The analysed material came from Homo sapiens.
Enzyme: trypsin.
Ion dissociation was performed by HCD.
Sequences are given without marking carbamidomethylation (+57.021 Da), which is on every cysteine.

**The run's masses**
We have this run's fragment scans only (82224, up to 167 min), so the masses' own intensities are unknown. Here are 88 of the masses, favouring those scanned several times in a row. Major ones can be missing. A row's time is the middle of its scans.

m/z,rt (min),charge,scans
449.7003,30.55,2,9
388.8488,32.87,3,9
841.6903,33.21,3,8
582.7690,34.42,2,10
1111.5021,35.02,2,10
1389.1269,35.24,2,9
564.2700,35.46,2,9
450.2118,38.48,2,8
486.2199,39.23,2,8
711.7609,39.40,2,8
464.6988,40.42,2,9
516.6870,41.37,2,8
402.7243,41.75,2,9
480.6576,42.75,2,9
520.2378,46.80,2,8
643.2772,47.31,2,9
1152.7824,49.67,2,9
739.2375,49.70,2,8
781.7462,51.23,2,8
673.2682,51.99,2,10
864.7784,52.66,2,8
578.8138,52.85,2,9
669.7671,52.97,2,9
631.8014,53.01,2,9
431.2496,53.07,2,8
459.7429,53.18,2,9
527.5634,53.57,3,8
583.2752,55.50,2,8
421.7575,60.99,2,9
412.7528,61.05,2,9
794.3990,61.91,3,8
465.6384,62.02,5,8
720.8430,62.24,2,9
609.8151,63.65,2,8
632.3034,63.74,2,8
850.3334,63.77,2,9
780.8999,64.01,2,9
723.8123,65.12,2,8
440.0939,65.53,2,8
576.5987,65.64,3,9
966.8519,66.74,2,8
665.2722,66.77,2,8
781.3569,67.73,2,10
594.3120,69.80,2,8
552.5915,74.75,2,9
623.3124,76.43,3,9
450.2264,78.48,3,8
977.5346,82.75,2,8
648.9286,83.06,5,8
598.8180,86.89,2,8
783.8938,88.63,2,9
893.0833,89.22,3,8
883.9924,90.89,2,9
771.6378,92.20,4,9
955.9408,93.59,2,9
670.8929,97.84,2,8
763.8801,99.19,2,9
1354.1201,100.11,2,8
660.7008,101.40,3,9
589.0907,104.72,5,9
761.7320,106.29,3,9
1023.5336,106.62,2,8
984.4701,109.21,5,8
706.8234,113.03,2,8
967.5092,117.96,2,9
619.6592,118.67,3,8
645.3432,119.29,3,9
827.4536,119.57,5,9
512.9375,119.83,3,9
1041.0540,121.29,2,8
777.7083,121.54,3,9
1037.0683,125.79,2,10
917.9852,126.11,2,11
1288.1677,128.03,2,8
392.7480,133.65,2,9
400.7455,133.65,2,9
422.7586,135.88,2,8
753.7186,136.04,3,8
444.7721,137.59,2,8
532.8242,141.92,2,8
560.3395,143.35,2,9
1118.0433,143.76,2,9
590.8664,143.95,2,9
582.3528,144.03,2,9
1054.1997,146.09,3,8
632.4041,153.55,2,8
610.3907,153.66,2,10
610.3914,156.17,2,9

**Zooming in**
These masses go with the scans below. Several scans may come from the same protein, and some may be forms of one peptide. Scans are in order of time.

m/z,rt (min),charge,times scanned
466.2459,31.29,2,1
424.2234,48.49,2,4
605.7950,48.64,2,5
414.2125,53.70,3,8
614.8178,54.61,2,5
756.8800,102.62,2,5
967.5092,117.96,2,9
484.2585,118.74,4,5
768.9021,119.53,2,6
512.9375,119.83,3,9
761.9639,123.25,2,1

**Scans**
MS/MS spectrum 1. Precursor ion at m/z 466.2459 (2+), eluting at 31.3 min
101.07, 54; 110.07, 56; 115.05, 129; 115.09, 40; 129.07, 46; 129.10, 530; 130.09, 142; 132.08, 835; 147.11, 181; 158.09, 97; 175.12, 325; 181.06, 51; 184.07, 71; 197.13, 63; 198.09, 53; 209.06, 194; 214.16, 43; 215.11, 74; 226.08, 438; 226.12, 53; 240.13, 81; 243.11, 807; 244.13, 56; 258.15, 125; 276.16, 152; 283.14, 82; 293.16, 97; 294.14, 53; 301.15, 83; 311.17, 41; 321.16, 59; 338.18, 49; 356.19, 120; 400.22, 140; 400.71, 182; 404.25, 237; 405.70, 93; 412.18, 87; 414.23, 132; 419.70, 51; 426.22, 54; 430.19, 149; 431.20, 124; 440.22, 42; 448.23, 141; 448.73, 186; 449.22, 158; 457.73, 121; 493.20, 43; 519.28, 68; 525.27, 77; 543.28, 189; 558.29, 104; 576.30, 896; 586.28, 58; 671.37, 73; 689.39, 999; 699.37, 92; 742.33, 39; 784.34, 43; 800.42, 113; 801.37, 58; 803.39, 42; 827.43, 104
Fragment annotation: 147.11 (y1) | 276.16 (y2) | 404.25 (y3) | 519.28 (y4) | 576.30 (y5) | 689.39 (y6) | 243.11 (b2) | 356.19 (b3) | 129.10 (y1-H2O) | 130.09 (y1-NH3) | 258.15 (y2-H2O) | 558.29 (y5-H2O) | 671.37 (y6-H2O) | 800.42 (y7-NH3) | 400.22 (y7-H2O++) | 400.71 (y7-NH3++) | 226.08 (b2-NH3) | 338.18 (b3-H2O) | 215.11 (a2) | 457.73 (precursor-NH3++) | 301.15 (GDK internal) | 430.19 (GDKE internal) | 101.07 (imm(Q))
First choice: NQIGDKEK - almost certain, 99%
From: Endoplasmic reticulum chaperone BiP (HSPA5, P11021)

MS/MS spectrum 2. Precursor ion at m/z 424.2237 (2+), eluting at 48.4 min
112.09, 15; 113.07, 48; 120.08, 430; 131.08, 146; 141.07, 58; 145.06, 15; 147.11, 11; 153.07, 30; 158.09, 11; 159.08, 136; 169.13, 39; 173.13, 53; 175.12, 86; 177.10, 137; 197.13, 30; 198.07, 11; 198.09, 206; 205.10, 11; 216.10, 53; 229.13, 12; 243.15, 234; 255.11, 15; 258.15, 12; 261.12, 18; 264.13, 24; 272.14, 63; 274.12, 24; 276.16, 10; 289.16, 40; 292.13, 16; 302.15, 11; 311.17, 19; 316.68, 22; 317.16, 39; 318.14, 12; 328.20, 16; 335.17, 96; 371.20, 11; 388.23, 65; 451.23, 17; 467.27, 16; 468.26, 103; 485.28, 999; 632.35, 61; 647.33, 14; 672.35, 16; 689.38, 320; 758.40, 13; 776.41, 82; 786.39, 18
Fragment annotation: 147.11 (y1) | 276.16 (y2) | 689.38 (y5) | 776.41 (y6) | 159.08 (b2) | 258.15 (y2-H2O) | 485.28 (y4-H2O) | 243.15 (y4-H2O++) | 672.35 (y5-NH3) | 758.40 (y6-H2O) | 141.07 (b2-H2O) | 131.08 (a2) | 317.16 (a3) | 274.12 (SW internal) | 112.09 (imm(R-NH3))
First choice: ASWRAEK - highly likely, 85%; else none of these - less likely, 15%
From: Eukaryotic translation initiation factor 3 subunit A (EIF3A, Q14152)

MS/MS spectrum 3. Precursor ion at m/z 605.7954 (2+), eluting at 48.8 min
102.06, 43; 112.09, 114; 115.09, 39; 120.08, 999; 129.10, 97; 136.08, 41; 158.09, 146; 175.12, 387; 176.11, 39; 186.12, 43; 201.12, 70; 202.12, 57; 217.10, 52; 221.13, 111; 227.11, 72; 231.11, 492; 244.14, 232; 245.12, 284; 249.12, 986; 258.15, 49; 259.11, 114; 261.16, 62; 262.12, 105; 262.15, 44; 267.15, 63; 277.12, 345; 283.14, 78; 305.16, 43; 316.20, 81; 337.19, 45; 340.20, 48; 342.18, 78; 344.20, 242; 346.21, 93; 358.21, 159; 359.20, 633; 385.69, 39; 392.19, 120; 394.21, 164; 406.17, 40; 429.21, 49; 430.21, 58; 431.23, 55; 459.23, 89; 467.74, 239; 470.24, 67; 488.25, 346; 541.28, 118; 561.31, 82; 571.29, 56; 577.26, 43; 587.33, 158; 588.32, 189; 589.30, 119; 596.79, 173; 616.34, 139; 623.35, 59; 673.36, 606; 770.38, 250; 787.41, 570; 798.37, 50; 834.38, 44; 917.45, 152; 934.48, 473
Fragment annotation: 175.12 (y1) | 262.15 (y2) | 359.20 (y3) | 488.25 (y4) | 616.34 (y5) | 673.36 (y6) | 337.19 (y6++) | 787.41 (y7) | 394.21 (y7++) | 934.48 (y8) | 467.74 (y8++) | 541.28 (y9++) | 277.12 (b2) | 158.09 (y1-NH3) | 244.14 (y2-H2O) | 245.12 (y2-NH3) | 342.18 (y3-NH3) | 470.24 (y4-H2O) | 770.38 (y7-NH3) | 385.69 (y7-NH3++) | 917.45 (y8-NH3) | 459.23 (y8-NH3++) | 259.11 (b2-H2O) | 406.17 (b3-H2O) | 834.38 (b7-H2O) | 102.06 (a1) | 249.12 (a2) | 596.79 (precursor-H2O++) | 186.12 (GK internal) | 258.15 (KE internal) | 262.12 (FN internal) | 429.21 (NGKE internal) | 112.09 (imm(R-NH3)) | 120.08 (imm(F))
First choice: EFFNGKEPSR - almost certain, 99%
From: Endoplasmic reticulum chaperone BiP (HSPA5, P11021)

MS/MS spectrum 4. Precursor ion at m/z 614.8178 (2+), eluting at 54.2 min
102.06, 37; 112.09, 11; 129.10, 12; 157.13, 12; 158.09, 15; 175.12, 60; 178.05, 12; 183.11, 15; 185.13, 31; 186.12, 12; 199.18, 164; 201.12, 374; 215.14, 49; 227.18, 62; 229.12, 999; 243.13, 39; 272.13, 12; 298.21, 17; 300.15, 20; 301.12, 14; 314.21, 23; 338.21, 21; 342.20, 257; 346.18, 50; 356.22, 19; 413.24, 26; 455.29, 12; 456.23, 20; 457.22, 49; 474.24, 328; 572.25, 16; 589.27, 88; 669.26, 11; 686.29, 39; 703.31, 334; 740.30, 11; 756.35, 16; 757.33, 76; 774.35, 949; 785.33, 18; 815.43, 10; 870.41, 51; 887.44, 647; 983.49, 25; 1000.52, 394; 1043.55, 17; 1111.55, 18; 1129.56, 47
Fragment annotation: 175.12 (y1) | 346.18 (y3) | 474.24 (y4) | 589.27 (y5) | 703.31 (y6) | 774.35 (y7) | 887.44 (y8) | 1000.52 (y9) | 1129.56 (y10) | 229.12 (b2) | 342.20 (b3) | 455.29 (b4) | 158.09 (y1-NH3) | 272.13 (y2-NH3) | 456.23 (y4-H2O) | 457.22 (y4-NH3) | 572.25 (y5-NH3) | 686.29 (y6-NH3) | 756.35 (y7-H2O) | 757.33 (y7-NH3) | 870.41 (y8-NH3) | 983.49 (y9-NH3) | 1111.55 (y10-H2O) | 201.12 (a2) | 314.21 (a3) | 157.13 (IA-CO internal) | 185.13 (IA internal) | 199.18 (II-CO internal) | 215.14 (EI-CO internal) | 227.18 (II internal) | 243.13 (EI internal) | 298.21 (IIA internal) | 301.12 (AND internal) | 338.21 (EII-H2O internal) | 356.22 (EII internal) | 102.06 (imm(E)) | 112.09 (imm(R-NH3))
First choice: VEIIANDQGNR - more likely than not, 70%; else VEILANDQGNR - less likely, 30%
I/L variants: identical fragment masses.
From: Endoplasmic reticulum chaperone BiP (HSPA5, P11021) (or a close relative)

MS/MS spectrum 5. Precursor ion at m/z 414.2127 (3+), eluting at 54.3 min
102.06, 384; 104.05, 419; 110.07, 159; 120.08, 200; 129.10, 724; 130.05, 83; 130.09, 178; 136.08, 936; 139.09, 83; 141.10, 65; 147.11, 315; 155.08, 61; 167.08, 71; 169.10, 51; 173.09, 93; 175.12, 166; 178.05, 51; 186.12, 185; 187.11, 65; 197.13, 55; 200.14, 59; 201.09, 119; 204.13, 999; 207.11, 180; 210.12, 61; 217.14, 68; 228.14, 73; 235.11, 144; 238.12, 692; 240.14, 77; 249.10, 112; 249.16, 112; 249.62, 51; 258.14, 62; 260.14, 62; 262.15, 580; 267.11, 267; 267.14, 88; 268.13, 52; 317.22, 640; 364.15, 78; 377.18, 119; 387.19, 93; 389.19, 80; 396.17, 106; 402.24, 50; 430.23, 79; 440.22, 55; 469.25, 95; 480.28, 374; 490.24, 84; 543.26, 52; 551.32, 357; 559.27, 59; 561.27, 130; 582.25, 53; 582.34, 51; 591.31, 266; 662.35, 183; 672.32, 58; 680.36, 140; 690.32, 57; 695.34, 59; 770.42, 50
Fragment annotation: 147.11 (y1) | 204.13 (y2) | 317.22 (y3) | 480.28 (y4) | 551.32 (y5) | 680.36 (y6) | 260.14 (b2) | 389.19 (b3) | 561.27 (b5) | 690.32 (b6) | 129.10 (y1-H2O) | 130.09 (y1-NH3) | 186.12 (y2-H2O) | 187.11 (y2-NH3) | 662.35 (y6-H2O) | 543.26 (b5-H2O) | 155.08 (TA-H2O internal) | 173.09 (TA internal) | 201.09 (AE internal) | 207.11 (AY-CO internal) | 235.11 (AY internal) | 364.15 (EAY internal) | 430.23 (KETA internal) | 102.06 (imm(E)) | 104.05 (imm(M)) | 136.08 (imm(Y))
First choice: MKETAEAYLGK - almost certain, 99%
From: Endoplasmic reticulum chaperone BiP (HSPA5, P11021)

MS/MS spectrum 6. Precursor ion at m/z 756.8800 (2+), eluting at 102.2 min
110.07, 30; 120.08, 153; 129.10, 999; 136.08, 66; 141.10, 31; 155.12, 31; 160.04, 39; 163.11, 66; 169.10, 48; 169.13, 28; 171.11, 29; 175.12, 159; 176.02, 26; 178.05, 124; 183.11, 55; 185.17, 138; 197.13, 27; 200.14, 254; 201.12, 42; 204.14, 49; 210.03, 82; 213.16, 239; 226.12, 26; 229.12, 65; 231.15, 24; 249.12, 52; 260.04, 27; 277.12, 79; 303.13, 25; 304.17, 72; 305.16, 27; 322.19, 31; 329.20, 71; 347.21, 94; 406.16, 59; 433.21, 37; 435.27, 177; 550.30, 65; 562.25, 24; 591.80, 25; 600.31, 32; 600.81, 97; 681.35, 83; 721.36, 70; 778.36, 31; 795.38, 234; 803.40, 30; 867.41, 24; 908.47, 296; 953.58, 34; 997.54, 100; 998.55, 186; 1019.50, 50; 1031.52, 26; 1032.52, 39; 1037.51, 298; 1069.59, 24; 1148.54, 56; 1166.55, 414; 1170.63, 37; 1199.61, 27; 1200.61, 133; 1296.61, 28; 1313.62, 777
Fragment annotation: 175.12 (y1) | 322.19 (y2) | 435.27 (y3) | 550.30 (y4) | 681.35 (y5) | 795.38 (y6) | 908.47 (y7) | 1037.51 (y8) | 1166.55 (y9) | 1313.62 (y10) | 721.36 (y11++) | 200.14 (b2) | 347.21 (b3) | 305.16 (y2-NH3) | 778.36 (y6-NH3) | 1019.50 (y8-H2O) | 1148.54 (y9-H2O) | 183.11 (b2-NH3) | 329.20 (b3-H2O) | 201.12 (DL-CO internal) | 229.12 (DL internal) | 249.12 (FE-CO internal) | 277.12 (FE internal) | 406.16 (FEE internal) | 120.08 (imm(F))
First choice: AKFEELNMDLFR - almost certain, 99%
From: Endoplasmic reticulum chaperone BiP (HSPA5, P11021)

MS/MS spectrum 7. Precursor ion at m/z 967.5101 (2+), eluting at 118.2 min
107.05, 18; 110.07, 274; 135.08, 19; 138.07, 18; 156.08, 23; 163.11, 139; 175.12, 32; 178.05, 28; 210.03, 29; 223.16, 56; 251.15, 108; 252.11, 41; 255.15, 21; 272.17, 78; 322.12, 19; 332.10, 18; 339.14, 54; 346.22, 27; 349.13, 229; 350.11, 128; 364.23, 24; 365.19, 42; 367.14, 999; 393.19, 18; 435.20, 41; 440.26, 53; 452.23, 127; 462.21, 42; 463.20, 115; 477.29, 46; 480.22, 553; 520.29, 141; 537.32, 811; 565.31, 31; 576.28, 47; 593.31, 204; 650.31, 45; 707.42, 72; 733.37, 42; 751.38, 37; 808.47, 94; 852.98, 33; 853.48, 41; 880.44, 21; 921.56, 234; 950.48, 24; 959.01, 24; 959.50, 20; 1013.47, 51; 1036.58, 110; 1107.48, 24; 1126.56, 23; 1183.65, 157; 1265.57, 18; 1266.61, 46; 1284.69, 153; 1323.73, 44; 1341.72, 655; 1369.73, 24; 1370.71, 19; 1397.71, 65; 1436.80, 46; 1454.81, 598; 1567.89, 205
Fragment annotation: 175.12 (y1) | 272.17 (y2) | 440.26 (y4) | 537.32 (y5) | 707.42 (y7) | 808.47 (y8) | 921.56 (y9) | 1036.58 (y10) | 1183.65 (y11) | 1341.72 (y13) | 1454.81 (y14) | 1567.89 (y15) | 852.98 (y16++) | 367.14 (b3) | 480.22 (b4) | 593.31 (b5) | 751.38 (b7) | 1013.47 (b9) | 1126.56 (b10) | 1397.71 (b13) | 255.15 (y2-NH3) | 520.29 (y5-NH3) | 1436.80 (y14-H2O) | 349.13 (b3-H2O) | 350.11 (b3-NH3) | 462.21 (b4-H2O) | 463.20 (b4-NH3) | 576.28 (b5-NH3) | 733.37 (b7-H2O) | 1266.61 (b12-H2O) | 339.14 (a3) | 452.23 (a4) | 565.31 (a5) | 959.01 (precursor-NH3++) | 223.16 (HL-CO internal) | 251.15 (HL internal) | 252.11 (NH internal) | 364.23 (HLL internal) | 365.19 (NHL internal) | 110.07 (imm(H)) | 853.48 (y16++ 13C)
First choice: DNHLLGTFDLTGIPPAPR - almost certain, 99%
From: Endoplasmic reticulum chaperone BiP (HSPA5, P11021)

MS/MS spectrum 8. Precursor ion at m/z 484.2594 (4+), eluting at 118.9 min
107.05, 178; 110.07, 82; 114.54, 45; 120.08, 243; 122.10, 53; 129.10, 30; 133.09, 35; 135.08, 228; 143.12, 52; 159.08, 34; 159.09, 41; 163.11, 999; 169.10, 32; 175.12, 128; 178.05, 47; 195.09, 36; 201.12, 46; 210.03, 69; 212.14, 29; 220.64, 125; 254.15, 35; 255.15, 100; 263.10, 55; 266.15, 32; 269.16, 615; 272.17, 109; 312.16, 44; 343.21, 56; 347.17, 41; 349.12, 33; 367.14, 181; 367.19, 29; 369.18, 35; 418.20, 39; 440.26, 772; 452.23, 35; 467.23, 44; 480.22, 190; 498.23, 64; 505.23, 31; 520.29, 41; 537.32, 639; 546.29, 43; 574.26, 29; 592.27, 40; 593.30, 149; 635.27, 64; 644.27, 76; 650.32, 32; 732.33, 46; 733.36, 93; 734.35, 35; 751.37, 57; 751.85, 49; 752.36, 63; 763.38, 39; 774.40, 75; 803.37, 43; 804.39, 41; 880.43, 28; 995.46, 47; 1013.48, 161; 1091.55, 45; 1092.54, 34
The same neutral mass as scan 7, at another charge. Shared peaks include that scan's b4, b5, b7, b9, y1, y2, y4 and y5.
Fragment annotation: 175.12 (y1) | 272.17 (y2) | 343.21 (y3) | 440.26 (y4) | 220.64 (y4++) | 537.32 (y5) | 269.16 (y5++) | 367.14 (b3) | 480.22 (b4) | 593.30 (b5) | 650.32 (b6) | 751.37 (b7) | 1013.48 (b9) | 255.15 (y2-NH3) | 520.29 (y5-NH3) | 349.12 (b3-H2O) | 733.36 (b7-H2O) | 734.35 (b7-NH3) | 367.19 (b7-H2O++) | 880.43 (b8-H2O) | 995.46 (b9-H2O) | 498.23 (b9-H2O++) | 452.23 (a4) | 159.08 (GT internal) | 169.10 (PA internal) | 263.10 (FD internal) | 266.15 (PPA internal) | 110.07 (imm(H)) | 120.08 (imm(F))
First choice: DNHLLGTFDLTGIPPAPR - almost certain, 99%
From: Endoplasmic reticulum chaperone BiP (HSPA5, P11021)

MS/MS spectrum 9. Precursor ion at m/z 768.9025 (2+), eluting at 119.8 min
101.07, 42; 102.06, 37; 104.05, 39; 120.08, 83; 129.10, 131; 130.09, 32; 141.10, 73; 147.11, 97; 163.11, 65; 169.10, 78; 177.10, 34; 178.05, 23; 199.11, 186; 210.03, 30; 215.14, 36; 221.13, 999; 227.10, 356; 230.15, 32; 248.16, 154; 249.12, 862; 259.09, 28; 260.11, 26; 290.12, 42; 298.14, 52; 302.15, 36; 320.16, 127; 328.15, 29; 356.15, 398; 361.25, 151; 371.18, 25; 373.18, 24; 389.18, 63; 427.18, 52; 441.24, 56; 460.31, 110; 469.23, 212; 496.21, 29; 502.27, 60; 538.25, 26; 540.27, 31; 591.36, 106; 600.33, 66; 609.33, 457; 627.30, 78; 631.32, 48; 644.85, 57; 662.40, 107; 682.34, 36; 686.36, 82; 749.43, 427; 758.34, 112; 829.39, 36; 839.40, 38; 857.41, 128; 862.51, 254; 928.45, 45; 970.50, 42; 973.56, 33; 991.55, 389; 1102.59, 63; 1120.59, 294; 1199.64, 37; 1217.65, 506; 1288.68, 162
Fragment annotation: 147.11 (y1) | 248.16 (y2) | 361.25 (y3) | 460.31 (y4) | 591.36 (y5) | 662.40 (y6) | 749.43 (y7) | 862.51 (y8) | 991.55 (y9) | 1120.59 (y10) | 1217.65 (y11) | 609.33 (y11++) | 1288.68 (y12) | 644.85 (y12++) | 249.12 (b2) | 320.16 (b3) | 129.10 (y1-H2O) | 130.09 (y1-NH3) | 230.15 (y2-H2O) | 1102.59 (y10-H2O) | 1199.64 (y11-H2O) | 600.33 (y11-H2O++) | 302.15 (b3-H2O) | 857.41 (b8-H2O) | 928.45 (b9-H2O) | 221.13 (a2) | 141.10 (AP-CO internal) | 169.10 (AP internal) | 199.11 (PE-CO internal) | 215.14 (LT internal) | 227.10 (PE internal) | 259.09 (EE internal) | 290.12 (SAM internal) | 298.14 (APE internal) | 356.15 (PEE internal) | 389.18 (SAMV internal) | 427.18 (APEE internal) | 469.23 (PEEI internal) | 627.30 (PEEISA internal) | 102.06 (imm(E)) | 104.05 (imm(M)) | 120.08 (imm(F))
First choice: TFAPEEISAMVLTK - almost certain, 99%
From: Endoplasmic reticulum chaperone BiP (HSPA5, P11021)

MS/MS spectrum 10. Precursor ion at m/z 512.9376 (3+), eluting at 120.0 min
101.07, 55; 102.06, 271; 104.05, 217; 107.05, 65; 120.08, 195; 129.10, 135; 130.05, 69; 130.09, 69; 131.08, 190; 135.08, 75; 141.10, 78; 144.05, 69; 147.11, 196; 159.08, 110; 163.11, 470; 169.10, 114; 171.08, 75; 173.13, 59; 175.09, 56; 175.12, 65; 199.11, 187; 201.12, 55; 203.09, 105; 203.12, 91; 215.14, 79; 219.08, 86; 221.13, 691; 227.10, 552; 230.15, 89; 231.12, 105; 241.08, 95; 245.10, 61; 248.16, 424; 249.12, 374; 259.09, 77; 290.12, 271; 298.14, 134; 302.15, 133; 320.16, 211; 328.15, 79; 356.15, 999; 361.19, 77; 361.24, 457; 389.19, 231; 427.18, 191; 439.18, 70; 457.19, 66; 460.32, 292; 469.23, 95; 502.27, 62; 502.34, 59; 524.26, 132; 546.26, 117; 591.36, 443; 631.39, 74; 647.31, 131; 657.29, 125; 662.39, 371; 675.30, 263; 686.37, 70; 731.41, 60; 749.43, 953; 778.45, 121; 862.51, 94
The same neutral mass as scan 9, at another charge and at about the same time. Recurring here: scan 9's y1, y2, y3, y4, y5, y6, y7 and y8.
Fragment annotation: 147.11 (y1) | 248.16 (y2) | 361.24 (y3) | 460.32 (y4) | 591.36 (y5) | 662.39 (y6) | 749.43 (y7) | 862.51 (y8) | 249.12 (b2) | 320.16 (b3) | 546.26 (b5) | 675.30 (b6) | 129.10 (y1-H2O) | 130.09 (y1-NH3) | 230.15 (y2-H2O) | 731.41 (y7-H2O) | 302.15 (b3-H2O) | 657.29 (b6-H2O) | 221.13 (a2) | 647.31 (a6) | 131.08 (SA-CO internal) | 141.10 (AP-CO internal) | 159.08 (SA internal) | 169.10 (AP internal) | 173.13 (IS-CO internal) | 175.09 (AM-CO internal) | 199.11 (PE-CO internal) | 201.12 (IS internal) | 203.09 (AM internal) | 203.12 (MV-CO internal) | 215.14 (LT internal) | 227.10 (PE internal) | 231.12 (MV internal) | 241.08 (EE-H2O internal) | 259.09 (EE internal) | 290.12 (SAM internal) | 298.14 (APE internal) | 356.15 (PEE internal) | 389.19 (SAMV internal) | 427.18 (APEE internal) | 469.23 (PEEI internal) | 102.06 (imm(E)) | 104.05 (imm(M)) | 120.08 (imm(F))
First choice: TFAPEEISAMVLTK - almost certain, 99%
From: Endoplasmic reticulum chaperone BiP (HSPA5, P11021)

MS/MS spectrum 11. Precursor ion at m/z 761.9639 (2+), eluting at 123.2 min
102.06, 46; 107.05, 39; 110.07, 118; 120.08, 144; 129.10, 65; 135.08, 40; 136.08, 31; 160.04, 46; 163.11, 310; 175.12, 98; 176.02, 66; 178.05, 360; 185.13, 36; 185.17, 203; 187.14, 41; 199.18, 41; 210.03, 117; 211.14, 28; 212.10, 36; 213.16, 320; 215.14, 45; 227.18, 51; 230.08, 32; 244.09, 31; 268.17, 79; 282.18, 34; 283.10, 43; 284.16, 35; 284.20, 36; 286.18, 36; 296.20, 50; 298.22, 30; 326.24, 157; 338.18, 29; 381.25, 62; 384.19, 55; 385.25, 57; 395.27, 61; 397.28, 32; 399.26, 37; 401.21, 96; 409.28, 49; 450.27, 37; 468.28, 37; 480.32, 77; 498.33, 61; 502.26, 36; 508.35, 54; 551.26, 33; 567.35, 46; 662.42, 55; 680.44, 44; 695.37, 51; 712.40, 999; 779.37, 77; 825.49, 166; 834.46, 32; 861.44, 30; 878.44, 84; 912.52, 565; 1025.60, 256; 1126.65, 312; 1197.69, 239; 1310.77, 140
Fragment annotation: 175.12 (y1) | 401.21 (y3) | 502.26 (y4) | 712.40 (y6) | 825.49 (y7) | 912.52 (y8) | 1025.60 (y9) | 1126.65 (y10) | 1197.69 (y11) | 1310.77 (y12) | 213.16 (b2) | 326.24 (b3) | 397.28 (b4) | 498.33 (b5) | 384.19 (y3-NH3) | 695.37 (y6-NH3) | 480.32 (b5-H2O) | 680.44 (b7-H2O) | 185.17 (a2) | 185.13 (LA internal) | 187.14 (TL-CO internal) | 199.18 (LL-CO internal) | 211.14 (IP internal) | 215.14 (TL internal) | 227.18 (LL internal) | 268.17 (LAT-H2O internal) | 286.18 (LAT internal) | 298.22 (LLA internal) | 399.26 (LLAT internal) | 102.06 (imm(E))
First choice: VLLATLSIPITPER - almost certain, 99%
From: Eukaryotic translation initiation factor 3 subunit A (EIF3A, Q14152)

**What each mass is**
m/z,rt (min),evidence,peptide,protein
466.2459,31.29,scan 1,NQIGDKEK,HSPA5
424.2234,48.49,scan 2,ASWRAEK,EIF3A
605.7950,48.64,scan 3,EFFNGKEPSR,HSPA5
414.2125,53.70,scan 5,MKETAEAYLGK,HSPA5
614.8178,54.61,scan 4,VEIIANDQGNR (I or L uncertain),HSPA5 (or a close relative)
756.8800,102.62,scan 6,AKFEELNMDLFR,HSPA5
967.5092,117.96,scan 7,DNHLLGTFDLTGIPPAPR,HSPA5
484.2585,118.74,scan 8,DNHLLGTFDLTGIPPAPR,HSPA5
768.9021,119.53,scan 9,TFAPEEISAMVLTK,HSPA5
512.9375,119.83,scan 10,TFAPEEISAMVLTK,HSPA5
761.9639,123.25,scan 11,VLLATLSIPITPER,EIF3A

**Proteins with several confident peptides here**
- Scans 1, 3, 4, 5, 6, 7, 8, 9 and 10: 7 peptides of Endoplasmic reticulum chaperone BiP (HSPA5, P11021). These scans cover residues 50-60, 139-163, 325-336, 377-386, 475-492 and 574-581 of its 654 residues. 1 of the peptides could also come from a close relative.
- Scans 2 and 11: 2 peptides of Eukaryotic translation initiation factor 3 subunit A (EIF3A, Q14152). These scans cover residues 322-335 and 1354-1360 of its 1382 residues.